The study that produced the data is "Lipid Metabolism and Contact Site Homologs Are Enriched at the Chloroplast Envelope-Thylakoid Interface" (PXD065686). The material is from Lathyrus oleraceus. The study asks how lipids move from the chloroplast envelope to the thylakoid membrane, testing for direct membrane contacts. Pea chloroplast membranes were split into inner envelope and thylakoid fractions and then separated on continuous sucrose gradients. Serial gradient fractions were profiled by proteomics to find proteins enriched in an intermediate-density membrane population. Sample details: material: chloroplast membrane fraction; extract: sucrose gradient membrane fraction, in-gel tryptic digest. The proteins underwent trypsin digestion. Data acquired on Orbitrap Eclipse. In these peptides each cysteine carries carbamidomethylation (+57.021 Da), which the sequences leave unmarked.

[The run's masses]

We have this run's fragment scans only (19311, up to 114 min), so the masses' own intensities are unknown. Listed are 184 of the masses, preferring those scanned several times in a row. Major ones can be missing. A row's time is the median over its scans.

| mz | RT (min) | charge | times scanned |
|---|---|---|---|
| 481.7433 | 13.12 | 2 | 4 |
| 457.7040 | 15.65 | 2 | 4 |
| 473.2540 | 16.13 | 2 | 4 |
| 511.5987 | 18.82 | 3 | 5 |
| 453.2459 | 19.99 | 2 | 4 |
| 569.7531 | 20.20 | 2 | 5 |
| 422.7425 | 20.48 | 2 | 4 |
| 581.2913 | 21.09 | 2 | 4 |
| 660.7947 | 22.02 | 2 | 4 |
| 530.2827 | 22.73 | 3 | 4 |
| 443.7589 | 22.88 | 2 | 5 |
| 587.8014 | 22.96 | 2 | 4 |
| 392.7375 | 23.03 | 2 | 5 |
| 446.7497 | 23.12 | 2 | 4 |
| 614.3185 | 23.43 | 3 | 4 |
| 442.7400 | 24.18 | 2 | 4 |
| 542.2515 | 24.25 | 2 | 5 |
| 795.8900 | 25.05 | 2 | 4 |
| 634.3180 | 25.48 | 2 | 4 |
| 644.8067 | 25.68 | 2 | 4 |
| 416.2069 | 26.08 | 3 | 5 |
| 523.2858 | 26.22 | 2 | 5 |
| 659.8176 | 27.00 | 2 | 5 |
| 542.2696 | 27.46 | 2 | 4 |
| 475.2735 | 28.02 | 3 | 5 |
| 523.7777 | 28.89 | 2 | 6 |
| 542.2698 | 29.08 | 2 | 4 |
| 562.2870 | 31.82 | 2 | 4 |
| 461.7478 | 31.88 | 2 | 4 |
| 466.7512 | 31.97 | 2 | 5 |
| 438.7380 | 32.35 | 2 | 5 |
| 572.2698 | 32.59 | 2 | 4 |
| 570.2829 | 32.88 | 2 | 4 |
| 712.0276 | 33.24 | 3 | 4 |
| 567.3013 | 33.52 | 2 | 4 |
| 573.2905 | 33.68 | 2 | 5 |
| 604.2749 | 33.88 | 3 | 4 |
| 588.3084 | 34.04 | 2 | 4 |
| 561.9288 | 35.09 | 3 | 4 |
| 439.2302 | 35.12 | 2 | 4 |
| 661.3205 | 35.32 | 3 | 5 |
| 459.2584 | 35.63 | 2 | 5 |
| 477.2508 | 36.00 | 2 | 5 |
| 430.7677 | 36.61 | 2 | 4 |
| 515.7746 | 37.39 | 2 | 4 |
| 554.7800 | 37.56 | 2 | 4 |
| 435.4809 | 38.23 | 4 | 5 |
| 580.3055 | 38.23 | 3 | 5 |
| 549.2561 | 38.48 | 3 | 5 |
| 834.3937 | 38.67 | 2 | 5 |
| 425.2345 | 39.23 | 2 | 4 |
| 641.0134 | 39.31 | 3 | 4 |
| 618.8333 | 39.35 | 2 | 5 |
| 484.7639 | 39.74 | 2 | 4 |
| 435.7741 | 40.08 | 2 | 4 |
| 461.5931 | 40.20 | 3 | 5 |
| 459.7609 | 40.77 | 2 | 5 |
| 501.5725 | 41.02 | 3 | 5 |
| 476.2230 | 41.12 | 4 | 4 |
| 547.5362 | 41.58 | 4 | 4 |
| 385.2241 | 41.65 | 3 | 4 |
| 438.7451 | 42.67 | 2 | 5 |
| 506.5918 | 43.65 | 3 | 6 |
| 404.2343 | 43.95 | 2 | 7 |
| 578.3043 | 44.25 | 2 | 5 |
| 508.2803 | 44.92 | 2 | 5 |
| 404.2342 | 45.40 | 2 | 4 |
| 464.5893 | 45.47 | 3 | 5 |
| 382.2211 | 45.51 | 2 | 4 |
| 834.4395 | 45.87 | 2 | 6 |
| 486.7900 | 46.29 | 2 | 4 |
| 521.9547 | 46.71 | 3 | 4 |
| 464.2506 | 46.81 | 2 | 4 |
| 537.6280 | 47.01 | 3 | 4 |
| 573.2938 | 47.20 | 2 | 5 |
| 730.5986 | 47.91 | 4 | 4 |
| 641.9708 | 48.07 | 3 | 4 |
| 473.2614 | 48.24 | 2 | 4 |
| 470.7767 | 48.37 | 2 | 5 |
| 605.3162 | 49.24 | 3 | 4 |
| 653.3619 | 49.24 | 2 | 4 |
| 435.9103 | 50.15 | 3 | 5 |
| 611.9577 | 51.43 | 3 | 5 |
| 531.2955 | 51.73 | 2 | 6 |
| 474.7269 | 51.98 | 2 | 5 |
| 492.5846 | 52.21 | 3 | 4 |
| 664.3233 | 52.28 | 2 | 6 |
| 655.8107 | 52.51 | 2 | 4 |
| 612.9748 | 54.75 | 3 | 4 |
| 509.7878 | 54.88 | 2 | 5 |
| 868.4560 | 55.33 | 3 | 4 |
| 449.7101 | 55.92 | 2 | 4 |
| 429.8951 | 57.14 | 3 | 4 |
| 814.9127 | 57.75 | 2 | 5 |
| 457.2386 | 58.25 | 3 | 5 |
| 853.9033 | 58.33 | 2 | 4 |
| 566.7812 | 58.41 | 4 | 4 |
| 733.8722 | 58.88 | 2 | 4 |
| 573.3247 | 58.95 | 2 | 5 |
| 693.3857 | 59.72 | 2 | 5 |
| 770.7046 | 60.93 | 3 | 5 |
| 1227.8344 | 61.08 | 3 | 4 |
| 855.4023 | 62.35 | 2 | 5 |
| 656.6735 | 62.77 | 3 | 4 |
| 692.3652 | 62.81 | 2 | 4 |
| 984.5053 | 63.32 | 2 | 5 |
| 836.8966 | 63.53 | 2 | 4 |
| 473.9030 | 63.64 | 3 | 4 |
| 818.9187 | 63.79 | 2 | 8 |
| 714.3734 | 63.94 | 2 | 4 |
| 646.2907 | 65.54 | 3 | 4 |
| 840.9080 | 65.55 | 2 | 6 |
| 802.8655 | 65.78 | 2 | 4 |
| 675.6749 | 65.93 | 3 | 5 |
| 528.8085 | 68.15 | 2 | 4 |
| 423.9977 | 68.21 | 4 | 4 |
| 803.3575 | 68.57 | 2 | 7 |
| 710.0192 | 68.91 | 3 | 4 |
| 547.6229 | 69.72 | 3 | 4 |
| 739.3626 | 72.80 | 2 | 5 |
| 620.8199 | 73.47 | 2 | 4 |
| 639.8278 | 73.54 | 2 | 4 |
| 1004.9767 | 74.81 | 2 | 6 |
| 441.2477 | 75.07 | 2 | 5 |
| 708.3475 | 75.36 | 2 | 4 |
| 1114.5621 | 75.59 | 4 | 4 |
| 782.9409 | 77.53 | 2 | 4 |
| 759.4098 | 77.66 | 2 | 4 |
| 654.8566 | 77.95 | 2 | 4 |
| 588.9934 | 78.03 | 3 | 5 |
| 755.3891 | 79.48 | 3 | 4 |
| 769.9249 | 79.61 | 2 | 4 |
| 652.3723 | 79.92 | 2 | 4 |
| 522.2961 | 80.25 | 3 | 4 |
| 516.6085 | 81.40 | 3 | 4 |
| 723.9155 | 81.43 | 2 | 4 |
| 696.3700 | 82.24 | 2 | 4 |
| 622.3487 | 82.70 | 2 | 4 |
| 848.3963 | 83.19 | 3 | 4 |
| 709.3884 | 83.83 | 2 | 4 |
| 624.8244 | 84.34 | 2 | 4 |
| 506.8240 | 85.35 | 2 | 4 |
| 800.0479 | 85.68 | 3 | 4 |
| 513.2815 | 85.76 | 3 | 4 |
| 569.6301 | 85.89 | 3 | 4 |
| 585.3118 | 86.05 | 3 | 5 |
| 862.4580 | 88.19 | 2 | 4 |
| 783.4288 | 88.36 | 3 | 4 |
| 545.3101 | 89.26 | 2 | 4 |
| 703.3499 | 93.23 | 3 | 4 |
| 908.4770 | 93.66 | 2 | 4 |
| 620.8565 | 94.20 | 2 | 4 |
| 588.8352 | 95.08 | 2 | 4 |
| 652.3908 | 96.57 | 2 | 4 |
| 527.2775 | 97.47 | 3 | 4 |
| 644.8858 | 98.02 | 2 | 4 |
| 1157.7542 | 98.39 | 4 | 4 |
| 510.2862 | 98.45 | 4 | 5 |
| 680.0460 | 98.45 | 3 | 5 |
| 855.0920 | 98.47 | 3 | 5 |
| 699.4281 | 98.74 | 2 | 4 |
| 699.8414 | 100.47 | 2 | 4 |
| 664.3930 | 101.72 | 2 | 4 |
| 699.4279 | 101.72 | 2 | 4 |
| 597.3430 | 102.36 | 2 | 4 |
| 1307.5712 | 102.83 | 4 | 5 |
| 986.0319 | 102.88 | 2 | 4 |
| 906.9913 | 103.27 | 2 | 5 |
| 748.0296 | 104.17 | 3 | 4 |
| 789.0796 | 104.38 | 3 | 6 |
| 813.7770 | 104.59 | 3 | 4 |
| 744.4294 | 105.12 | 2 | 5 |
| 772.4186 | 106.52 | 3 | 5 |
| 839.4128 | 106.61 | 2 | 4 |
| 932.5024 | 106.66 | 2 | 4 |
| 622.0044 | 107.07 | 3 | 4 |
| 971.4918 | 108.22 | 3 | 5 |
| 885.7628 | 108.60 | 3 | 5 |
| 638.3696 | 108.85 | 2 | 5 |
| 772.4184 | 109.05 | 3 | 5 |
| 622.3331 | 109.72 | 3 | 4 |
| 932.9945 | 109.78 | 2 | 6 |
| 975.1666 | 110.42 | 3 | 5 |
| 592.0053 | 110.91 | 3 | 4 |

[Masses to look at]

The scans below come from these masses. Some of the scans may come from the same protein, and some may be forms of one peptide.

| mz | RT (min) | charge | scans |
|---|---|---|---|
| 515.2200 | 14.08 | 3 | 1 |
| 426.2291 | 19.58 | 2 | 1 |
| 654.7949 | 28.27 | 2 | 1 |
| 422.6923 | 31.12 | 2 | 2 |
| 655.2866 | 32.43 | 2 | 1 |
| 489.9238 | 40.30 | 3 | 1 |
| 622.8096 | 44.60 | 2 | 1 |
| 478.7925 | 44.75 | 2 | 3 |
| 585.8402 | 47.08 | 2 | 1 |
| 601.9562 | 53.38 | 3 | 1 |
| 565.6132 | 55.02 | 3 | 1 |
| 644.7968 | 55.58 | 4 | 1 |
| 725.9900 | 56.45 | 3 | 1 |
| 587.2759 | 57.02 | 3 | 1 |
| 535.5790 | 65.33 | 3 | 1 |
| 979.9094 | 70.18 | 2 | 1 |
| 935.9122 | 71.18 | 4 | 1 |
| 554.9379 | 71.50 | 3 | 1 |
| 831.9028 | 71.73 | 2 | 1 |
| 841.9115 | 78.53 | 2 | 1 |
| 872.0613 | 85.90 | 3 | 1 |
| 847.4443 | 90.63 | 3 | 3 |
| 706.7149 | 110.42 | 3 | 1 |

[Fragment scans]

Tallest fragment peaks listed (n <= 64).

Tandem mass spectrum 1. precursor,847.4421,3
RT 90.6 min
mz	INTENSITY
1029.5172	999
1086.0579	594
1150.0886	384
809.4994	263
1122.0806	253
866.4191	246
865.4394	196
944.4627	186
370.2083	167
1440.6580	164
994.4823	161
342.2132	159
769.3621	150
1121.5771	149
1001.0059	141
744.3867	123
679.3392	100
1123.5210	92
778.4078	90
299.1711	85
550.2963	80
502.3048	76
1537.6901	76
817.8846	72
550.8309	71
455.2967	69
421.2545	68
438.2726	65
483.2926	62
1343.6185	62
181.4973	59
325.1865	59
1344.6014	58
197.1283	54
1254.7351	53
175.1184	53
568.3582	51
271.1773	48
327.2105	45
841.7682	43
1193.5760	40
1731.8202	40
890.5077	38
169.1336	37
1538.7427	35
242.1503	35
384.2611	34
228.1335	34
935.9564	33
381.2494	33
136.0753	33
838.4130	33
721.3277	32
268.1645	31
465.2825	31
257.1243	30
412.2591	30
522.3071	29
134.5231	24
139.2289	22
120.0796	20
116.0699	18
Leading candidate: AGLGALGIRPPPPGYEESVEEFVR [confident]
Fragment assignments:
120.0796 → immonium F
136.0753 → immonium Y
175.1184 → y1
228.1335 → int. GLG
242.1503 → b3
271.1773 → a4
299.1711 → b4
327.2105 → int. GIR
342.2132 → a5
370.2083 → b5
421.2545 → y3
455.2967 → a6
465.2825 → b6-H2O
483.2926 → b6
502.3048 → b11²⁺
522.3071 → b7-H2O
550.2963 → y4
550.8309 → b12²⁺
679.3392 → y5
769.3621 → y13²⁺
778.4078 → y6
809.4994 → b9
817.8846 → y14²⁺
841.7682 → prec-NH3³⁺
865.4394 → y7
866.4191 → y15²⁺
935.9564 → y16-NH3²⁺
944.4627 → y16²⁺
994.4823 → y8
1001.0059 → y17²⁺
1029.5172 → y18²⁺
1086.0579 → y19²⁺
1121.5771 → y20²⁺
1122.0806 → y20²⁺ 13C
1123.5210 → y9
1150.0886 → y21²⁺
1254.7351 → b14
1343.6185 → y11
1440.6580 → y12
1731.8202 → y15

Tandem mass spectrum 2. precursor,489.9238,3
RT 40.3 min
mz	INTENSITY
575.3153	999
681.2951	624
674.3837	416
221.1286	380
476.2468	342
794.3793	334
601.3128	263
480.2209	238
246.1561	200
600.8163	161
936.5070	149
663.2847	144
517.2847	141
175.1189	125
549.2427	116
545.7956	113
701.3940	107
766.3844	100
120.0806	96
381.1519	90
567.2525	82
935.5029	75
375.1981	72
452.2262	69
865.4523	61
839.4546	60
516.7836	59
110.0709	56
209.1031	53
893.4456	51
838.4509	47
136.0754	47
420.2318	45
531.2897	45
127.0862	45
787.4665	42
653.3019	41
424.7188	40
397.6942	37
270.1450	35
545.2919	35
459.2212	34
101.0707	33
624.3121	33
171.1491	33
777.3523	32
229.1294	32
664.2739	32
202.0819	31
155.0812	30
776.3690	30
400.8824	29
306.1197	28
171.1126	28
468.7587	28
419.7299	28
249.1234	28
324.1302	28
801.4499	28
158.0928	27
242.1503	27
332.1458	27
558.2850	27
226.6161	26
Leading candidate: HADGVSNLVVTEAR [confident]
Fragment assignments:
110.0709 → immonium H
158.0928 → y1-NH3
175.1189 → y1
202.0819 → int. SN
209.1031 → b2
229.1294 → y2-NH3
246.1561 → y2
306.1197 → b3-H2O
324.1302 → b3
332.1458 → b7-H2O²⁺
375.1981 → y3
381.1519 → b4
397.6942 → b8²⁺
452.2262 → a5
459.2212 → y4-NH3
476.2468 → y4
480.2209 → b5
549.2427 → b6-H2O
558.2850 → y5-NH3
567.2525 → b6
575.3153 → y5
653.3019 → a7
663.2847 → b7-H2O
664.2739 → b7-NH3
674.3837 → y6
681.2951 → b7
766.3844 → a8
776.3690 → b8-H2O
777.3523 → b8-NH3
787.4665 → y7
794.3793 → b8
865.4523 → a9
893.4456 → b9
Further peaks fit a co-eluting peptide: TFQGPPHGIQVER/3 at m/z 489.26, with b2 249.1234, y4 531.2897, y6 701.3940, y7 838.4509, y8 935.5029

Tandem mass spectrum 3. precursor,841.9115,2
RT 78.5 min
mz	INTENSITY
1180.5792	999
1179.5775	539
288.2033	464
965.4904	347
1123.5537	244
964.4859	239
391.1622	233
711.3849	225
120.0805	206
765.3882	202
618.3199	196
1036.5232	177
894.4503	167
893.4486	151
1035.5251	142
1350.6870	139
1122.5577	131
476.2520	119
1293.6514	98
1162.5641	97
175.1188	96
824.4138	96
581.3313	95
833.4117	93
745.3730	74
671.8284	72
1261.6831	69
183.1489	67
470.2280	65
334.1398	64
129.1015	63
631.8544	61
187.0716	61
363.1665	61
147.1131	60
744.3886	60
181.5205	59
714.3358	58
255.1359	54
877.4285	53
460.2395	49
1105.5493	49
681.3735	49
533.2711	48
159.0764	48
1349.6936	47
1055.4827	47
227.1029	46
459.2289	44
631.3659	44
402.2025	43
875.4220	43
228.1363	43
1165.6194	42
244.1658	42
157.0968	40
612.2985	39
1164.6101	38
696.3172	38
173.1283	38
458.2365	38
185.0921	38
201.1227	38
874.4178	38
Leading candidate: GEFGIGSAAQFGSADLR [confident]
Fragment assignments:
120.0805 → immonium F
159.0764 → a2
175.1188 → y1
187.0716 → b2
228.1363 → int. GIG
288.2033 → y2
334.1398 → b3
363.1665 → a4
391.1622 → b4
618.3199 → y6
765.3882 → y7
893.4486 → y8
894.4503 → y8 13C
964.4859 → y9
1035.5251 → y10
1036.5232 → y10 13C
1122.5577 → y11
1179.5775 → y12
1349.6936 → y14

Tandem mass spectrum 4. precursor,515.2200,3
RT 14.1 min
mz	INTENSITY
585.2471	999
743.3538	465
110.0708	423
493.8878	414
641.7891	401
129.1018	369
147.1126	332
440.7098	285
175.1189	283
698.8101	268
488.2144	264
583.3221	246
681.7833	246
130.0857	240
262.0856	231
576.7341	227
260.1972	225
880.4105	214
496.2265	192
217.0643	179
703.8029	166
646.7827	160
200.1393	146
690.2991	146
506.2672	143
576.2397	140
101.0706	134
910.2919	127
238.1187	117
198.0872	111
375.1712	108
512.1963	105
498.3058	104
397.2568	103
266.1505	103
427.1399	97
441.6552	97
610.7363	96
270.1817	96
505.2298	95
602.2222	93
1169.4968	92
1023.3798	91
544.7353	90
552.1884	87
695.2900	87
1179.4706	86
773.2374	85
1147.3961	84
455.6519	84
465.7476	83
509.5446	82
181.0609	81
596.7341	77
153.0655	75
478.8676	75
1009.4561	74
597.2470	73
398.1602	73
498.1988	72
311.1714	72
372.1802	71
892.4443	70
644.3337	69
Leading candidate: M(ox)NICEHCGEHLK [confident]
Fragment assignments:
110.0708 → immonium H
129.1018 → y1-H2O
130.0857 → y1-NH3
147.1126 → y1
198.0872 → b2-CH4SO
260.1972 → y2
262.0856 → b2
311.1714 → b3-CH4SO
372.1802 → y6²⁺
375.1712 → b3
397.2568 → y3
427.1399 → int. CEH
440.7098 → y7²⁺
493.8878 → prec-CH4SO³⁺
496.2265 → y8-H2O²⁺
505.2298 → y8²⁺
509.5446 → prec-NH3³⁺
576.2397 → y9-H2O²⁺
576.7341 → y9-NH3²⁺
583.3221 → y5
585.2471 → y9²⁺
641.7891 → y10²⁺
690.2991 → y11-NH3²⁺
698.8101 → y11²⁺
743.3538 → y6
880.4105 → y7
1009.4561 → y8
1147.3961 → b9
1169.4968 → y9

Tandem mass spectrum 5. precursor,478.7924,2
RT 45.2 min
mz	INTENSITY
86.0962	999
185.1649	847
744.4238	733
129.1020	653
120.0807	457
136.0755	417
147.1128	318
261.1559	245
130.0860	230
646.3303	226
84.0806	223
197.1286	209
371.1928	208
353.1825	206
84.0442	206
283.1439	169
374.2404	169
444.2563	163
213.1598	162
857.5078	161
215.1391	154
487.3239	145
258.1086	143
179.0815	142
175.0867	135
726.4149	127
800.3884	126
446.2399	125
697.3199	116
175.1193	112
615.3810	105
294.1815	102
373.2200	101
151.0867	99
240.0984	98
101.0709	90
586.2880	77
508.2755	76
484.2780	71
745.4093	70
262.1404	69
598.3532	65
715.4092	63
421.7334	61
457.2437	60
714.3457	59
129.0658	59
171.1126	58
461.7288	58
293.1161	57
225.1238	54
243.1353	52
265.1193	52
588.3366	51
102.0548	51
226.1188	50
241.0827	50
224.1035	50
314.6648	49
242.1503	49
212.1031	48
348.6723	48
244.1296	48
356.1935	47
Leading candidate: VIEQLLNK [confident]
Fragment assignments:
84.0442 → immonium E-H2O
84.0806 → immonium K-NH3
86.0962 → immonium L/I
101.0709 → immonium Q
102.0548 → immonium E
129.1020 → y1-H2O
130.0860 → y1-NH3
147.1128 → y1
185.1649 → a2
213.1598 → b2
240.0984 → int. EQ-H2O
242.1503 → int. QL
244.1296 → y2-NH3
258.1086 → int. EQ
261.1559 → y2
374.2404 → y3
484.2780 → int. IEQL
487.3239 → y4
598.3532 → y5-NH3
615.3810 → y5
726.4149 → y6-H2O
744.4238 → y6
857.5078 → y7
Further peaks fit a co-eluting peptide: ELQEYFK/2 at m/z 478.74, with b2 243.1353, y2 294.1815, b3 371.1928, y3 457.2437, y4 586.2880, y5 714.3457

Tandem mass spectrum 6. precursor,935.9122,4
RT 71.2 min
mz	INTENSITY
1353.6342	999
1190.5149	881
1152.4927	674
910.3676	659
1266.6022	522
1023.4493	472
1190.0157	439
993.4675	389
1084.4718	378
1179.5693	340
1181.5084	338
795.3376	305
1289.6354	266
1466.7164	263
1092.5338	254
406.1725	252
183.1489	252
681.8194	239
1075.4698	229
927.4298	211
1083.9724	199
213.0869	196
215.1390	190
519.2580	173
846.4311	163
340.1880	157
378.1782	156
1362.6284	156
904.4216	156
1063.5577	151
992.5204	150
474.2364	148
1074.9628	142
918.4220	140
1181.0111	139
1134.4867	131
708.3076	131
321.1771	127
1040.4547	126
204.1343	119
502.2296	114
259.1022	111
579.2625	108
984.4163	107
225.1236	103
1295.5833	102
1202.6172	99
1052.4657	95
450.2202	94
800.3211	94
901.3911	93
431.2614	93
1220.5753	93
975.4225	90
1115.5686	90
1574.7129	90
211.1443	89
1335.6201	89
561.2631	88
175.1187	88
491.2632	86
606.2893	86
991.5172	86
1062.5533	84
Leading candidate: ELGSEEESSKDRLDEDM(ox)LSPDPIELDSEEESSK [probable]
Fragment assignments:
215.1390 → a2
225.1236 → b2-H2O
321.1771 → y3
340.1880 → int. PIE
450.2202 → y4
579.2625 → y5
681.8194 → y12²⁺
708.3076 → y6
795.3376 → y7
901.3911 → b16-H2O²⁺
910.3676 → y8
1023.4493 → y9
1040.4547 → b18²⁺
1074.9628 → b19-H2O²⁺
1075.4698 → b19-H2O²⁺ 13C
1083.9724 → b19²⁺
1084.4718 → b19²⁺ 13C
1134.4867 → y10-H2O
1152.4927 → y10
1181.0111 → b21-H2O²⁺
1181.5084 → b21-NH3²⁺
1190.0157 → b21²⁺
1190.5149 → b21²⁺ 13C
1362.6284 → y12
1574.7129 → y14

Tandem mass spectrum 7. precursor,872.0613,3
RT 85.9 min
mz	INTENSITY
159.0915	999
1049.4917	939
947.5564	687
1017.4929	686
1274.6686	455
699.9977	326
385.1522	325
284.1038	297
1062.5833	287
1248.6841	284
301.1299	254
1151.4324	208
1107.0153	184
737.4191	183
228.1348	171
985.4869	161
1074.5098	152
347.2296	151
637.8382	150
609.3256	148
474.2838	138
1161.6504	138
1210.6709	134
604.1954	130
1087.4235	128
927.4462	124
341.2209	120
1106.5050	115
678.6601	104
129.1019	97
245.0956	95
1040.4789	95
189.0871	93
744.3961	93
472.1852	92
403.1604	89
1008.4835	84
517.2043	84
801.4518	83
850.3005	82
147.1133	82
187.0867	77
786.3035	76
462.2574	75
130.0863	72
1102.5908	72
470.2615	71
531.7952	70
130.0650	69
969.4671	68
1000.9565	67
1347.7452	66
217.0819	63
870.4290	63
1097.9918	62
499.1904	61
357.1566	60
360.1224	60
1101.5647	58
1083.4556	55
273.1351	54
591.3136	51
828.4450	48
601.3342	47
Leading candidate: DTWNPM(ox)DEDM(ox)VSVDPIKFDSIK [confident]
Fragment assignments:
129.1019 → y1-H2O
130.0863 → y1-NH3
147.1133 → y1
159.0915 → immonium W
189.0871 → a2
217.0819 → b2
245.0956 → int. PM(ox)
273.1351 → int. WN-CO
301.1299 → int. WN
347.2296 → y3
360.1224 → int. PM(ox)D
385.1522 → b3-H2O
403.1604 → b3
462.2574 → y4
474.2838 → y8²⁺
499.1904 → b4-H2O
517.2043 → b4
531.7952 → y9²⁺
591.3136 → y5-H2O
601.3342 → int. PIKFD
604.1954 → int. PM(ox)DED
609.3256 → y5
737.4191 → y6
927.4462 → y16²⁺
947.5564 → y8
1000.9565 → y17²⁺
1017.4929 → y18-CH4SO²⁺
1040.4789 → y18-H2O²⁺
1049.4917 → y18²⁺
1062.5833 → y9
1074.5098 → y19-CH4SO²⁺
1097.9918 → y19-NH3²⁺
1106.5050 → y19²⁺
1107.0153 → y19²⁺ 13C
1161.6504 → y10
1248.6841 → y11
1347.7452 → y12

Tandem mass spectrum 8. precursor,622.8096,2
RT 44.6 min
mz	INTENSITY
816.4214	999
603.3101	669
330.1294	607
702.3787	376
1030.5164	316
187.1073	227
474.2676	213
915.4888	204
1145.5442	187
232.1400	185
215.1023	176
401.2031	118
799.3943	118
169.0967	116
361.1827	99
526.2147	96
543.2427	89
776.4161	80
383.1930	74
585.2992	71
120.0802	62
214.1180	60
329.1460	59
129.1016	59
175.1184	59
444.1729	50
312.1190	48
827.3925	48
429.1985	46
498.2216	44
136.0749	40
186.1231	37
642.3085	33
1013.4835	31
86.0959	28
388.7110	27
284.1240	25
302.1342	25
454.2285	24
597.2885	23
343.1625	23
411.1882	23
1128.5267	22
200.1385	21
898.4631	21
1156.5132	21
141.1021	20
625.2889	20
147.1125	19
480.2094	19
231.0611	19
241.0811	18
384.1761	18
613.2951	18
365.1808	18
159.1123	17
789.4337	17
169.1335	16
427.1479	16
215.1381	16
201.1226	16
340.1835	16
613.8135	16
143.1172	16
Leading candidate: VDDVNVELEGR [confident]
Fragment assignments:
86.0959 → immonium L/I
175.1184 → y1
186.1231 → int. VN-CO
187.1073 → a2
214.1180 → int. VN
215.1023 → b2
231.0611 → int. DD
232.1400 → y2
302.1342 → a3
312.1190 → b3-H2O
329.1460 → int. DVN
330.1294 → b3
343.1625 → int. NVE
361.1827 → y3
401.2031 → a4
411.1882 → b4-H2O
429.1985 → b4
444.1729 → int. DDVN
474.2676 → y4
526.2147 → b5-NH3
543.2427 → b5
585.2992 → y5-H2O
603.3101 → y5
625.2889 → b6-NH3
642.3085 → b6
702.3787 → y6
799.3943 → y7-NH3
816.4214 → y7
898.4631 → y8-NH3
915.4888 → y8
1013.4835 → b9
1030.5164 → y9
1128.5267 → y10-NH3
1145.5442 → y10

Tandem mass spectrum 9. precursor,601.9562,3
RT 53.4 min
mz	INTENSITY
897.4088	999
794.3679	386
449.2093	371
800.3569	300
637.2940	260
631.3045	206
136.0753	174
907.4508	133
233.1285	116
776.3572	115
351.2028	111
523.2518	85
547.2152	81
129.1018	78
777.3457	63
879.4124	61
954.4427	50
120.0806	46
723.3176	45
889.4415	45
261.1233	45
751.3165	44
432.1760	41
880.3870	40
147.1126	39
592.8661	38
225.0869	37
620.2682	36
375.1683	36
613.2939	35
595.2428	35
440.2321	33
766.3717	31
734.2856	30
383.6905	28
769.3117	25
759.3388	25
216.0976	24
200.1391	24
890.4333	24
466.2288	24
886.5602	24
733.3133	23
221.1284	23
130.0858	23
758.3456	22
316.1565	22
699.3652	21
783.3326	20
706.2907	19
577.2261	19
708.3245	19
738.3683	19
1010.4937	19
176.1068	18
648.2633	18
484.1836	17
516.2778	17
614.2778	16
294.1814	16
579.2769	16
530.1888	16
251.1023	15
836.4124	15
Leading candidate: AKTNTDYLPYNGDGFK [confident]
Fragment assignments:
120.0806 → immonium F
129.1018 → y1-H2O
130.0858 → y1-NH3
136.0753 → immonium Y
147.1126 → y1
176.1068 → y3²⁺
200.1391 → b2
216.0976 → int. TN
233.1285 → int. PY-CO
261.1233 → int. PY
294.1814 → y2
316.1565 → b6²⁺
351.2028 → y3
375.1683 → int. PYN
432.1760 → int. TNTD
449.2093 → y8²⁺
466.2288 → y4
516.2778 → b5
523.2518 → y5
547.2152 → int. PYNGD
613.2939 → b6-H2O
614.2778 → b6-NH3
620.2682 → y6-NH3
631.3045 → b6
637.2940 → y6
766.3717 → a7
776.3572 → b7-H2O
777.3457 → b7-NH3
783.3326 → y7-NH3
794.3679 → b7
800.3569 → y7
880.3870 → y8-NH3
889.4415 → b8-H2O
890.4333 → b8-NH3
897.4088 → y8
907.4508 → b8
1010.4937 → y9

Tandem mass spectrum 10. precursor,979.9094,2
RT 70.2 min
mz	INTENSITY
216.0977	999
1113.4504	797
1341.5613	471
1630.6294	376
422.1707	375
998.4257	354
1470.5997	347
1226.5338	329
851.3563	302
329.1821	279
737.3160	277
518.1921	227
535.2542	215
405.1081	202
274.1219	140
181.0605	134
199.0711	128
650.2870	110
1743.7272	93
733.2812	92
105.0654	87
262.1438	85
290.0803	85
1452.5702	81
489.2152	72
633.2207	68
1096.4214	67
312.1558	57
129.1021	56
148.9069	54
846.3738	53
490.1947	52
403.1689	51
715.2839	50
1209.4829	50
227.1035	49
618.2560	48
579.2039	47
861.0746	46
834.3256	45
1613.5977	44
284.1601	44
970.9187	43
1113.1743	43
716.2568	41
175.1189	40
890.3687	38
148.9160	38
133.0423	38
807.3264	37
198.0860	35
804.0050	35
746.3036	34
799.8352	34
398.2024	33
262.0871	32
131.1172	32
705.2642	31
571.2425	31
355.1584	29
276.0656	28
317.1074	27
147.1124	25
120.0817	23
Leading candidate: SQICEDIDFNSDICDK [confident]
Fragment assignments:
120.0817 → immonium F
129.1021 → y1-H2O
133.0423 → immonium C(cam)
147.1124 → y1
198.0860 → b2-H2O
199.0711 → b2-NH3
216.0977 → b2
262.0871 → int. CE-CO
262.1438 → y2
274.1219 → int. IC
276.0656 → int. CD
290.0803 → int. CE
312.1558 → b3-NH3
317.1074 → int. NSD
329.1821 → b3
405.1081 → int. CED
422.1707 → y3
489.2152 → b4
518.1921 → int. ICED
535.2542 → y4
618.2560 → b5
650.2870 → y5
716.2568 → b6-NH3
733.2812 → b6
737.3160 → y6
834.3256 → y7-NH3
846.3738 → b7
851.3563 → y7
998.4257 → y8
1096.4214 → y9-NH3
1113.4504 → y9
1226.5338 → y10
1341.5613 → y11
1470.5997 → y12
1613.5977 → y13-NH3
1630.6294 → y13
1743.7272 → y14

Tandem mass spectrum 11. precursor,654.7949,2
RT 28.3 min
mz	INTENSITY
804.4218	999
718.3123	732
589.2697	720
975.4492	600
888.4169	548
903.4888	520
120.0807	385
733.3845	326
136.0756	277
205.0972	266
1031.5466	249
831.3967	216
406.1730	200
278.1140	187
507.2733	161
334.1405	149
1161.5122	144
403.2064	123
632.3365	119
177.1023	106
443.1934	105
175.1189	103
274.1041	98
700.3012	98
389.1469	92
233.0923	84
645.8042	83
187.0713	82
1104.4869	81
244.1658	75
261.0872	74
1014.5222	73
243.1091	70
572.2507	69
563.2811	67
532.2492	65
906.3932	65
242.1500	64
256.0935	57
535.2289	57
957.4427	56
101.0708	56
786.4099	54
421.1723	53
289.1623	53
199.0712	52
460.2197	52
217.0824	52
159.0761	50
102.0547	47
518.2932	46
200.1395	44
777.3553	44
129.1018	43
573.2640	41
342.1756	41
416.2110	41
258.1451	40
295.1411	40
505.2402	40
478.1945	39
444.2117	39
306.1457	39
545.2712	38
Leading candidate: FGESGLEGENGGR [confident]
Fragment assignments:
102.0547 → immonium E
120.0807 → immonium F
159.0761 → int. GE-CO
175.1189 → y1
177.1023 → a2
187.0713 → int. GE
199.0712 → int. ES-H2O
205.0972 → b2
217.0824 → int. ES
256.0935 → int. GES-H2O
258.1451 → int. SGL
274.1041 → int. GES
289.1623 → y3
295.1411 → y6²⁺
306.1457 → a3
334.1405 → b3
403.2064 → y4
421.1723 → b4
478.1945 → b5
532.2492 → y5
573.2640 → b6-H2O
589.2697 → y6
700.3012 → y7-H2O
718.3123 → y7
831.3967 → y8
888.4169 → y9
906.3932 → b9
957.4427 → y10-H2O
975.4492 → y10
1104.4869 → y11
1161.5122 → y12

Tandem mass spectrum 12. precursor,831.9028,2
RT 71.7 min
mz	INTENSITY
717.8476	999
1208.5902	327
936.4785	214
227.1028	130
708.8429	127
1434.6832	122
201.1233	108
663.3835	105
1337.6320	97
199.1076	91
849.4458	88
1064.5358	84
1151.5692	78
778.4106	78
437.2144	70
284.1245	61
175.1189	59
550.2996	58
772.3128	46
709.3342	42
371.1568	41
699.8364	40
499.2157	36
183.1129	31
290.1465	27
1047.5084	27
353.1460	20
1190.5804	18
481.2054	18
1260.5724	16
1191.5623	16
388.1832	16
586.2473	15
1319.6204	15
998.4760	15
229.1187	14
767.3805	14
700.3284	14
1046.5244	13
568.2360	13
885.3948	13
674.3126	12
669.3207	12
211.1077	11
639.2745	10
Leading candidate: EVPEGSQSADLLFDR [confident]
Fragment assignments:
175.1189 → y1
199.1076 → int. PE-CO
201.1233 → a2
211.1077 → b2-H2O
227.1028 → int. PE
229.1187 → b2
284.1245 → int. PEG
290.1465 → y2
371.1568 → int. PEGS
437.2144 → y3
499.2157 → int. PEGSQ
550.2996 → y4
586.2473 → int. PEGSQS
663.3835 → y5
669.3207 → y12²⁺
708.8429 → y13-H2O²⁺
709.3342 → y13-NH3²⁺
717.8476 → y13²⁺
767.3805 → y14²⁺
778.4106 → y6
849.4458 → y7
885.3948 → b9
936.4785 → y8
1046.5244 → y9-H2O
1047.5084 → y9-NH3
1064.5358 → y9
1151.5692 → y10
1190.5804 → y11-H2O
1191.5623 → y11-NH3
1208.5902 → y11
1319.6204 → y12-H2O
1337.6320 → y12
1434.6832 → y13

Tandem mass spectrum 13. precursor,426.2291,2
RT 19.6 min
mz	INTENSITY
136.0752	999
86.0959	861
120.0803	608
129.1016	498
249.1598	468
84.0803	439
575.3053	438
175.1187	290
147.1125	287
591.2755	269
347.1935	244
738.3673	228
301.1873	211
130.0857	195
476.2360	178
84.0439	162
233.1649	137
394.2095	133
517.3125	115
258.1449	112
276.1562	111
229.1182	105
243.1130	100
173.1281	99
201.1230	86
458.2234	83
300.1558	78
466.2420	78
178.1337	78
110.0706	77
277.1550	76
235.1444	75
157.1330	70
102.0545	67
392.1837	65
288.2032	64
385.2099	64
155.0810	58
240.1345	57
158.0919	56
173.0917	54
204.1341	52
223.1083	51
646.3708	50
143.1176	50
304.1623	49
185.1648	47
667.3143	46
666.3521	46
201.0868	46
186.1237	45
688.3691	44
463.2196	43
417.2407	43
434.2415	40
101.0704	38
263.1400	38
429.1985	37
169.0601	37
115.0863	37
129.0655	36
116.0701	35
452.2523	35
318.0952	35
Leading candidate: LYVEAEK [confident]
Fragment assignments:
84.0439 → immonium E-H2O
84.0803 → immonium K-NH3
86.0959 → immonium L/I
102.0545 → immonium E
129.1016 → y1-H2O
130.0857 → y1-NH3
136.0752 → immonium Y
147.1125 → y1
173.0917 → int. EA-CO
201.0868 → int. EA
201.1230 → int. VE-CO
229.1182 → int. VE
235.1444 → int. YV-CO
249.1598 → a2
258.1449 → y2-H2O
263.1400 → int. YV
276.1562 → y2
277.1550 → b2
300.1558 → int. VEA
347.1935 → y3
392.1837 → int. YVE
429.1985 → int. VEAE
458.2234 → y4-H2O
463.2196 → int. YVEA
476.2360 → y4
575.3053 → y5
738.3673 → y6

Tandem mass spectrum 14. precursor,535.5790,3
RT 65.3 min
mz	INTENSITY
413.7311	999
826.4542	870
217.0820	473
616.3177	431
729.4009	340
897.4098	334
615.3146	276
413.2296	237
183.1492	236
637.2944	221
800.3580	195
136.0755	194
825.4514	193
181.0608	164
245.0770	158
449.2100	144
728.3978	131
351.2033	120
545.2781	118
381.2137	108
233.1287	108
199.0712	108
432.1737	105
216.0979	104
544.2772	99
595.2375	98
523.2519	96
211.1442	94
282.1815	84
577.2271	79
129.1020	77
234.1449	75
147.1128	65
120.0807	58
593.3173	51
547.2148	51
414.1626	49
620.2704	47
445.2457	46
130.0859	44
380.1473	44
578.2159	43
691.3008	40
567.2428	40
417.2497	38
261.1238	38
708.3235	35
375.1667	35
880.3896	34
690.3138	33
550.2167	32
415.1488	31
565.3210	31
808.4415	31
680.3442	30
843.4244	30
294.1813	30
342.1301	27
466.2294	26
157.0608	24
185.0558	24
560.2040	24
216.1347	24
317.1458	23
Against scan 9, this peptide measures about 199.13 Da lighter. The peaks in common include scan 9's y2, y3, y4, y5, y6, y7, y8 and y8²⁺. Moved by the same mass: that scan's b5 to 317.1458 (b3 here), b6 to 432.1737 (b4 here), b7 to 595.2375 (b5 here), b8 to 708.3235 (b6 here).
Leading candidate: TNTDYLPYNGDGFK [confident]
Fragment assignments:
120.0807 → immonium F
129.1020 → y1-H2O
130.0859 → y1-NH3
136.0755 → immonium Y
147.1128 → y1
199.0712 → b2-NH3
216.0979 → b2
294.1813 → y2
317.1458 → b3
351.2033 → y3
375.1667 → int. PYN
380.1473 → int. TDY
414.1626 → b4-H2O
415.1488 → b4-NH3
432.1737 → b4
449.2100 → y8²⁺
466.2294 → y4
523.2519 → y5
547.2148 → int. PYNGD
567.2428 → a5
577.2271 → b5-H2O
595.2375 → b5
620.2704 → y6-NH3
637.2944 → y6
690.3138 → b6-H2O
691.3008 → b6-NH3
708.3235 → b6
800.3580 → y7
880.3896 → y8-NH3
897.4098 → y8
Further peaks fit a co-eluting peptide: DEPLAYFSK/2 at m/z 535.26, with y2 234.1449, b2 245.0770, b3 342.1301, y3 381.2137, y4 544.2772, y5 615.3146, y6 728.3978, y7 825.4514

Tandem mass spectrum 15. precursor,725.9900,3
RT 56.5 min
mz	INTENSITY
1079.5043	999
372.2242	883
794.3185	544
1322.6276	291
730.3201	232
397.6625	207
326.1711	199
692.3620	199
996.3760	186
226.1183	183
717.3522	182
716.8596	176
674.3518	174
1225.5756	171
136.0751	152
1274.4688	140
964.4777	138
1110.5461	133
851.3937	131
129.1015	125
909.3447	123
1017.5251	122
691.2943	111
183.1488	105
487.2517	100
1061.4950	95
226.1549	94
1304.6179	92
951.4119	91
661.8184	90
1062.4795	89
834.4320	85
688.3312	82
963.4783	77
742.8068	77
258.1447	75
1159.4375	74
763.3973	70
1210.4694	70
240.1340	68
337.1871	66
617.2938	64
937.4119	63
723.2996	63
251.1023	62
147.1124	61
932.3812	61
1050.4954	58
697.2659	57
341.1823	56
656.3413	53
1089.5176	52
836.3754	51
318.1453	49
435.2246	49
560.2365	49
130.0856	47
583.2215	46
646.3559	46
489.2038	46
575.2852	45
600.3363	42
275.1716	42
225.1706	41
Leading candidate: EKSTFVPIDYSDPNCM(ox)EK [confident]
Fragment assignments:
129.1015 → y1-H2O
130.0856 → y1-NH3
136.0751 → immonium Y
147.1124 → y1
240.1340 → b2-H2O
258.1447 → b2
326.1711 → int. PID
397.6625 → y6²⁺
435.2246 → int. STFV
575.2852 → b5-H2O
583.2215 → y4
674.3518 → b6-H2O
691.2943 → int. PIDYSD
692.3620 → b6
697.2659 → y5
730.3201 → y6-CH4SO
742.8068 → y12²⁺
794.3185 → y6
909.3447 → y7
932.3812 → y8-CH4SO
996.3760 → y8
1017.5251 → b9
1159.4375 → y9
1210.4694 → y10-CH4SO
1274.4688 → y10
Further peaks fit a co-eluting peptide: KPDFEAYIDPQK/2 at m/z 725.87, with b2 226.1549, y2 275.1716, b3 341.1823, y3 372.2242, y4 487.2517, y5 600.3363, b5 617.2938, b6 688.3312, y6 763.3973, y7 834.4320, b7 851.3937, y8 963.4783, b8 964.4777, b9 1079.5043, y9 1110.5461, y10 1225.5756, b11 1304.6179, y11 1322.6276

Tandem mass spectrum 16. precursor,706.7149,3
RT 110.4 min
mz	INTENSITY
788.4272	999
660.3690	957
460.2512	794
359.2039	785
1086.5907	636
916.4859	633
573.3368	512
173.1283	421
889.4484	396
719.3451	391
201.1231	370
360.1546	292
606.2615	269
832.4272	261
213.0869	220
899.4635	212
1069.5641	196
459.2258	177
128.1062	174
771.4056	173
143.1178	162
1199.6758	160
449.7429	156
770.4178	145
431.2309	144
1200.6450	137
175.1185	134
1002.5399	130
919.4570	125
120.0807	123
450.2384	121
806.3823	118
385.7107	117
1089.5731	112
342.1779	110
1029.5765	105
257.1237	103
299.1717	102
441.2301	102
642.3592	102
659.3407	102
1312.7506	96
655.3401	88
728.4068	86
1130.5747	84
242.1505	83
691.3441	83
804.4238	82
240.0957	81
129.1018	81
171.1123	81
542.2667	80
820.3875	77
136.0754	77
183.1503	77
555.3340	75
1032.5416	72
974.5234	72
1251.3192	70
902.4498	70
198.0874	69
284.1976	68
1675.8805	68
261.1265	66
Leading candidate: VTPDFVM(ox)LLGLQQSLTPSR [confident]
Fragment assignments:
120.0807 → immonium F
143.1178 → int. LG-CO
171.1123 → int. LG
173.1283 → a2
175.1185 → y1
201.1231 → b2
213.0869 → int. PD
242.1505 → int. LQ
257.1237 → int. QQ
261.1265 → int. M(ox)L
284.1976 → int. LLG
299.1717 → int. GLQ
342.1779 → y3-NH3
359.2039 → y3
360.1546 → int. PDF
385.7107 → y7-H2O²⁺
431.2309 → int. M(ox)LLG
449.7429 → y8-H2O²⁺
450.2384 → y8-NH3²⁺
459.2258 → int. PDFV
460.2512 → y4
542.2667 → b5-H2O
573.3368 → y5
606.2615 → int. PDFVM(ox)
642.3592 → y6-H2O
659.3407 → b6
660.3690 → y6
719.3451 → int. PDFVM(ox)L
770.4178 → y7-H2O
771.4056 → y7-NH3
788.4272 → y7
806.3823 → b7
899.4635 → y8-NH3
916.4859 → y8
919.4570 → b8
1029.5765 → y9
1032.5416 → b9
1069.5641 → y10-NH3
1086.5907 → y10
1089.5731 → b10
1199.6758 → y11
1312.7506 → y12

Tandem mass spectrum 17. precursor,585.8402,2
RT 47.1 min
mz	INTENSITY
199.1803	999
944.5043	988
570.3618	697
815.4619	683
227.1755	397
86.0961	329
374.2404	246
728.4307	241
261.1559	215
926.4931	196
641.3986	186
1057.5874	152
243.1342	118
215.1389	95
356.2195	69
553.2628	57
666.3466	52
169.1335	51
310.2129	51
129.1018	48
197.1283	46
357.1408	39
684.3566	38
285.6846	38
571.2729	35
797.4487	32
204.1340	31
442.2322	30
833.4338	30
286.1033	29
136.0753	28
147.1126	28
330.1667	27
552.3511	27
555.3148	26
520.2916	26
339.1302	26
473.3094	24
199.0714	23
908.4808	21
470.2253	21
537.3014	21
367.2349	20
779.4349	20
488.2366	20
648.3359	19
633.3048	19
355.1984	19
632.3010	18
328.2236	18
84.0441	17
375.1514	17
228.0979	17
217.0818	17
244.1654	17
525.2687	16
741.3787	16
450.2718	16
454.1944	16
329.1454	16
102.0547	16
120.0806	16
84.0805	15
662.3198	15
Leading candidate: ILESSAPVIGGK [confident]
Fragment assignments:
84.0441 → immonium E-H2O
84.0805 → immonium K-NH3
86.0961 → immonium L/I
102.0547 → immonium E
129.1018 → y1-H2O
147.1126 → y1
169.1335 → int. PV-CO
197.1283 → int. PV
199.0714 → int. ES-H2O
199.1803 → a2
204.1340 → y2
215.1389 → int. LE-CO
217.0818 → int. ES
227.1755 → b2
243.1342 → int. LE
261.1559 → y3
285.6846 → y6²⁺
310.2129 → int. PVI
328.2236 → a3
330.1667 → int. LES
355.1984 → int. SAPV
356.2195 → b3
367.2349 → int. PVIG
374.2404 → y4
375.1514 → int. ESSA
473.3094 → y5
520.2916 → y11-H2O²⁺
570.3618 → y6
641.3986 → y7
728.4307 → y8
779.4349 → b8-H2O
797.4487 → b8
815.4619 → y9
926.4931 → y10-H2O
944.5043 → y10
1057.5874 → y11

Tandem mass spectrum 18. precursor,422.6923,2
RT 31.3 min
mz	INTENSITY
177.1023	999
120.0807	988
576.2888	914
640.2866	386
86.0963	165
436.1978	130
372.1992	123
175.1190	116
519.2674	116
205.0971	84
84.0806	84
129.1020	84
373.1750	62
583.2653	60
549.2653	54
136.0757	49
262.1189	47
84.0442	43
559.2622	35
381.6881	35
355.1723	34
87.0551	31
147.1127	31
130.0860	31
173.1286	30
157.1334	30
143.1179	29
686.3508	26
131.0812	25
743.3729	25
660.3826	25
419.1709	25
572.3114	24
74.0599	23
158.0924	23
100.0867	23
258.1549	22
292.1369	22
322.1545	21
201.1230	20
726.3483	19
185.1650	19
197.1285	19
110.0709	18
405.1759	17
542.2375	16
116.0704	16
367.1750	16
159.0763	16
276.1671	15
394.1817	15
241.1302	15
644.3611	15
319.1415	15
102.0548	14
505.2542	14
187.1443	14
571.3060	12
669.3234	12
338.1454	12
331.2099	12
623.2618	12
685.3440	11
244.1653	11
Leading candidate: GFGFNM(ox)R [confident]
Fragment assignments:
87.0551 → immonium N
120.0807 → immonium F
158.0924 → y1-NH3
175.1190 → y1
177.1023 → a2
205.0971 → b2
258.1549 → y2-CH4SO
262.1189 → b3
292.1369 → y4²⁺
319.1415 → int. GFN
322.1545 → y2
372.1992 → y3-CH4SO
394.1817 → y6²⁺
419.1709 → y3-NH3
436.1978 → y3
519.2674 → y4-CH4SO
576.2888 → y5-CH4SO
583.2653 → y4
623.2618 → y5-NH3
640.2866 → y5

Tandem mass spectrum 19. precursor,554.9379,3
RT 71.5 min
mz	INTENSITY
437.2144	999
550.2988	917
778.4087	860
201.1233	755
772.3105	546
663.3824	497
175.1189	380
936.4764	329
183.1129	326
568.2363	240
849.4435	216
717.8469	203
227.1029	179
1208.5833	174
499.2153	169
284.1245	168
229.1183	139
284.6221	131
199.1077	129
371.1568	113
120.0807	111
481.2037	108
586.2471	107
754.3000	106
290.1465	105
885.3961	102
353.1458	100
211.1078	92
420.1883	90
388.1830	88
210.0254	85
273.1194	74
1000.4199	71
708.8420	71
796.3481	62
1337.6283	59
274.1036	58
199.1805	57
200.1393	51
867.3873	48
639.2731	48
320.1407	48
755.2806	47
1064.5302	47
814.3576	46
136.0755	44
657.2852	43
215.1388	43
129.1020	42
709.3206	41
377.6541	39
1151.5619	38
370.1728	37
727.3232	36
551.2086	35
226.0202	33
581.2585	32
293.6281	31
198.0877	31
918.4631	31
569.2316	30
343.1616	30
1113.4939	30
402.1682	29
Same neutral mass as scan 12, in a different charge state and at about the same time. The peaks in common include that scan's y6, y7, y8, y9, y10, y11, y12 and y13²⁺.
Leading candidate: EVPEGSQSADLLFDR [confident]
Fragment assignments:
120.0807 → immonium F
175.1189 → y1
199.1077 → int. PE-CO
201.1233 → a2
211.1078 → b2-H2O
227.1029 → int. PE
229.1183 → b2
273.1194 → y2-NH3
274.1036 → int. EGS
284.1245 → int. PEG
290.1465 → y2
371.1568 → int. PEGS
420.1883 → y3-NH3
437.2144 → y3
499.2153 → int. PEGSQ
550.2988 → y4
581.2585 → b6-H2O
586.2471 → int. PEGSQS
663.3824 → y5
708.8420 → y13-H2O²⁺
709.3206 → b7-H2O
717.8469 → y13²⁺
727.3232 → b7
778.4087 → y6
796.3481 → b8-H2O
814.3576 → b8
849.4435 → y7
867.3873 → b9-H2O
885.3961 → b9
918.4631 → y8-H2O
936.4764 → y8
1000.4199 → b10
1064.5302 → y9
1113.4939 → b11
1151.5619 → y10
1208.5833 → y11
1337.6283 → y12

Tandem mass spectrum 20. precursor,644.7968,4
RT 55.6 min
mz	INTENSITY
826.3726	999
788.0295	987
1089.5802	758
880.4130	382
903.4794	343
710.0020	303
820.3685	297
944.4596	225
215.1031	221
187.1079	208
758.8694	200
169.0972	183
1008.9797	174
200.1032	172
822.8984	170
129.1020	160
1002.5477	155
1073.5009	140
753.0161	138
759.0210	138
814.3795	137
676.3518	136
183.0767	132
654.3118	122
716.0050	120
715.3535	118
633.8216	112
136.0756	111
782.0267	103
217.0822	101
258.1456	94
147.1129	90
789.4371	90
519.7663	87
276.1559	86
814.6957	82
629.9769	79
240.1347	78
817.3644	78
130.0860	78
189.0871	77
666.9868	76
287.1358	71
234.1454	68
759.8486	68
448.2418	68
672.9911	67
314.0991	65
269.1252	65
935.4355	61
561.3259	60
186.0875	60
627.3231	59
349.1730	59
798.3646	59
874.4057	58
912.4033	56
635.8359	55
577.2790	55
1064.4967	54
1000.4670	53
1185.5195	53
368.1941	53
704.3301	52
Leading candidate: VDSEEEKDQSYIDRLDSYQEK [confident]
Fragment assignments:
129.1020 → y1-H2O
130.0860 → y1-NH3
136.0756 → immonium Y
147.1129 → y1
187.1079 → a2
189.0871 → int. SE-CO
215.1031 → b2
217.0822 → int. SE
258.1456 → y2-H2O
276.1559 → y2
519.7663 → y8²⁺
577.2790 → y9²⁺
629.9769 → y15³⁺
633.8216 → y10²⁺
654.3118 → y5
672.9911 → y16³⁺
715.3535 → y11²⁺
716.0050 → y17³⁺
758.8694 → y12²⁺
759.0210 → y18³⁺
788.0295 → y19³⁺
814.3795 → y13-NH3²⁺
817.3644 → b7
822.8984 → y13²⁺
826.3726 → y20³⁺
880.4130 → y14²⁺
944.4596 → y15²⁺
1000.4670 → y16-NH3²⁺
1008.9797 → y16²⁺
1064.4967 → y17-H2O²⁺
1073.5009 → y17²⁺

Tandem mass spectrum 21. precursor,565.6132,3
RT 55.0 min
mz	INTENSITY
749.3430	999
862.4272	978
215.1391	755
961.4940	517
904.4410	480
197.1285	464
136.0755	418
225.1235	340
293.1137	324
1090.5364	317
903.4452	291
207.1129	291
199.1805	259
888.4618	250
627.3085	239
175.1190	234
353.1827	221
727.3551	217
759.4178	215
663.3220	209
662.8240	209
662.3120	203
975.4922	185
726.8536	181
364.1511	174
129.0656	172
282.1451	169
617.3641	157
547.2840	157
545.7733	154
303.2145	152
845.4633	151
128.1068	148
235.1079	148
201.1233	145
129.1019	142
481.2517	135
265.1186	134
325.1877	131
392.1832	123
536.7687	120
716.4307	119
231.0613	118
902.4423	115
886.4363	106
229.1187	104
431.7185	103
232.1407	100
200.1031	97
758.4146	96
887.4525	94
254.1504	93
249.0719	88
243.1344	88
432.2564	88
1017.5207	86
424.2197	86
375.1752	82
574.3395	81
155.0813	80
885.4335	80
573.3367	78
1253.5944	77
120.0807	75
Leading candidate: EIGAAYEVLSDDEKR [confident]
Fragment assignments:
129.0656 → int. GA
136.0755 → immonium Y
175.1190 → y1
200.1031 → int. GAA
201.1233 → int. LS
207.1129 → int. AY-CO
215.1391 → a2
225.1235 → b2-H2O
229.1187 → int. EV
231.0613 → int. DD
235.1079 → int. AY
243.1344 → b2
265.1186 → int. YE-CO
282.1451 → b3-H2O
293.1137 → int. YE
303.2145 → y2
353.1827 → b4-H2O
364.1511 → int. AYE
375.1752 → y6²⁺
392.1832 → int. YEV
424.2197 → b5-H2O
431.7185 → y7²⁺
432.2564 → y3
481.2517 → y8²⁺
536.7687 → y9-H2O²⁺
545.7733 → y9²⁺
547.2840 → y4
627.3085 → y10²⁺
662.3120 → y5
662.8240 → y11²⁺
663.3220 → y11²⁺ 13C
726.8536 → y13²⁺
727.3551 → y13²⁺ 13C
749.3430 → y6
862.4272 → y7
961.4940 → y8
1090.5364 → y9
1253.5944 → y10

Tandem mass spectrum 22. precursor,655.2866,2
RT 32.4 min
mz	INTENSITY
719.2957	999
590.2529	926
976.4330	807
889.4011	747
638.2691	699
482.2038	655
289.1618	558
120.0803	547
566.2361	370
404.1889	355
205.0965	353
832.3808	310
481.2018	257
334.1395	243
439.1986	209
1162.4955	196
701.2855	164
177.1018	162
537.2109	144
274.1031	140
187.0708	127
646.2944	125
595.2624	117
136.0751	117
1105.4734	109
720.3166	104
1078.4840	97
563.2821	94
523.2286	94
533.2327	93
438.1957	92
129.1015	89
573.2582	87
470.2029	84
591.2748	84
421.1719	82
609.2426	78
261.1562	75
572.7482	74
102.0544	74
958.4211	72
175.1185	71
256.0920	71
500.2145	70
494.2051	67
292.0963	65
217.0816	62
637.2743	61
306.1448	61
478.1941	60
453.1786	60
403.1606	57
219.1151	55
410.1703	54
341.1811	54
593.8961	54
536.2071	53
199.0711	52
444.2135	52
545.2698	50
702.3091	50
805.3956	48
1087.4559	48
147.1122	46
Compared with scan 11, this peptide measures about 0.98 Da heavier. Shared peaks include scan 11's b2, b3, b4, b5, y1 and y3. Shifted by that mass: that scan's y4 to 404.1889, y5 to 533.2327, y6 to 590.2529, y7 to 719.2957, y8 to 832.3808.
Leading candidate: FGESGLEGEN(deam)GGR [confident]
Fragment assignments:
102.0544 → immonium E
120.0803 → immonium F
175.1185 → y1
177.1018 → a2
187.0708 → int. GE
199.0711 → int. ES-H2O
205.0965 → b2
217.0816 → int. ES
256.0920 → int. GES-H2O
274.1031 → int. GES
289.1618 → y3
306.1448 → a3
334.1395 → b3
403.1606 → b4-H2O
404.1889 → y4
421.1719 → b4
478.1941 → b5
533.2327 → y5
563.2821 → a6
572.7482 → y12-H2O²⁺
590.2529 → y6
591.2748 → b6
701.2855 → y7-H2O
702.3091 → b7-H2O
719.2957 → y7
720.3166 → b7
832.3808 → y8
889.4011 → y9
958.4211 → y10-H2O
976.4330 → y10
1087.4559 → y11-H2O
1105.4734 → y11
1162.4955 → y12

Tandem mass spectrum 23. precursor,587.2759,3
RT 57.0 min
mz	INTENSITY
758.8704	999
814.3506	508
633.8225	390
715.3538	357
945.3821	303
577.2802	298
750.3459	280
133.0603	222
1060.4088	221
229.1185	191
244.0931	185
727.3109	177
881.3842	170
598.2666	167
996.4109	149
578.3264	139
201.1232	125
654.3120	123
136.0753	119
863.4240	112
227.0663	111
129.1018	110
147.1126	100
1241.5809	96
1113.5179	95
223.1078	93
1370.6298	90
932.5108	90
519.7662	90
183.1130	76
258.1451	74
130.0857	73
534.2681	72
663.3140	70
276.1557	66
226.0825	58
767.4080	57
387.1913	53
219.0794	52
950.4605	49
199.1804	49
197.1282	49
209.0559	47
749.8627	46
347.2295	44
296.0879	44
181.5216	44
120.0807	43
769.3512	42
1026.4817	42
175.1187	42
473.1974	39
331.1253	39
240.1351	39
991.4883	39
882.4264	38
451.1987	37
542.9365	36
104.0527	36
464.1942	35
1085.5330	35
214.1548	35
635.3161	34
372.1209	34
Against scan 20, the neutral mass is about 816.35 Da lighter. Shared peaks include that scan's y1, y2, y5, y8²⁺, y9²⁺, y10²⁺, y11²⁺ and y12²⁺.
Leading candidate: DQSYIDRLDSYQEK [confident]
Fragment assignments:
129.1018 → y1-H2O
130.0857 → y1-NH3
136.0753 → immonium Y
147.1126 → y1
201.1232 → int. ID-CO
226.0825 → b2-H2O
227.0663 → b2-NH3
229.1185 → int. ID
244.0931 → b2
258.1451 → y2-H2O
276.1557 → y2
331.1253 → b3
387.1913 → y3-NH3
519.7662 → y8²⁺
577.2802 → y9²⁺
633.8225 → y10²⁺
654.3120 → y5
715.3538 → y11²⁺
749.8627 → y12-H2O²⁺
758.8704 → y12²⁺
882.4264 → y7
991.4883 → b8

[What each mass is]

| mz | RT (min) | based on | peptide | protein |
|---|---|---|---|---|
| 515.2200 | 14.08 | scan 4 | M(ox)NICEHCGEHLK | accD |
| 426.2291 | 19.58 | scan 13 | LYVEAEK | SufE-like protein 1 (A0A9D4W3X6) |
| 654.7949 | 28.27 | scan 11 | FGESGLEGENGGR | Uncharacterized protein (A0A9D4YN09) |
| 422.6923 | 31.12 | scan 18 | GFGFNM(ox)R | Uncharacterized protein (A0A9D4YN09) |
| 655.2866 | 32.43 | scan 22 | FGESGLEGEN(deam)GGR | Uncharacterized protein (A0A9D4YN09) |
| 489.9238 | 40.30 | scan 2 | HADGVSNLVVTEAR | Protoporphyrinogen oxidase (A0A9D5A5Z7) |
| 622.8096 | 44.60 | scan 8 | VDDVNVELEGR | SufE-like protein 1 (A0A9D4W3X6) |
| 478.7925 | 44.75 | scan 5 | VIEQLLNK | accD |
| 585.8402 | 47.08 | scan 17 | ILESSAPVIGGK | PSBP |
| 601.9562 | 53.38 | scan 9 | AKTNTDYLPYNGDGFK | PSBP |
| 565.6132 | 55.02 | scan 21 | EIGAAYEVLSDDEKR | Uncharacterized protein (A0A9D4YN09) |
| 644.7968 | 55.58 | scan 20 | VDSEEEKDQSYIDRLDSYQEK | accD |
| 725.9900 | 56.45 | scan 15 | EKSTFVPIDYSDPNCM(ox)EK | accD |
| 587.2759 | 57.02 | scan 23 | DQSYIDRLDSYQEK | accD |
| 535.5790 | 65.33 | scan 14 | TNTDYLPYNGDGFK | PSBP |
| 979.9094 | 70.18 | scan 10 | SQICEDIDFNSDICDK | accD |
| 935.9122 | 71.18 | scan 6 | ELGSEEESSKDRLDEDM(ox)LSPDPIELDSEEESSK | accD |
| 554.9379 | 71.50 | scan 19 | EVPEGSQSADLLFDR | accD |
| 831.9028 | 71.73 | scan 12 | EVPEGSQSADLLFDR | accD |
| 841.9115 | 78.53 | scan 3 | GEFGIGSAAQFGSADLR | Thylakoid lumenal protein TL20.3, chloroplastic (A0A9D4YLC0) |
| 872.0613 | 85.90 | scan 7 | DTWNPM(ox)DEDM(ox)VSVDPIKFDSIK | accD |
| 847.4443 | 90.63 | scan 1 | AGLGALGIRPPPPGYEESVEEFVR | Protoporphyrinogen oxidase (A0A9D5A5Z7) |
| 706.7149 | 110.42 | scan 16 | VTPDFVM(ox)LLGLQQSLTPSR | SufE-like protein 1 (A0A9D4W3X6) |

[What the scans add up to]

- Scans 1 and 2: 2 peptides of Protoporphyrinogen oxidase (KIW84_064321, A0A9D5A5Z7). These scans cover residues 87-100 and 184-207 of its 550 residues.
- Scans 4, 5, 6, 7, 10, 12, 15, 19, 20 and 23: 9 peptides of Acetyl-coenzyme A carboxylase carboxyl transferase subunit beta, chloroplastic (accD, P18823). These scans cover residues 91-106, 205-222, 246-257, 271-325, 328-348 and 539-561 of its 590 residues.
- Scans 8, 13 and 16: 3 peptides of SufE-like protein 1 (KIW84_061328, A0A9D4W3X6). These scans cover residues 238-256, 274-280 and 319-329 of its 419 residues.
- Scans 9, 14 and 17: 3 peptides of Oxygen-evolving enhancer protein 2, chloroplastic (PSBP, P16059). These scans cover residues 85-100 and 186-197 of its 259 residues.
- Scans 11, 18, 21 and 22: 3 peptides of Uncharacterized protein (KIW84_010786, A0A9D4YN09). These scans cover residues 118-132, 138-150 and 178-184 of its 531 residues.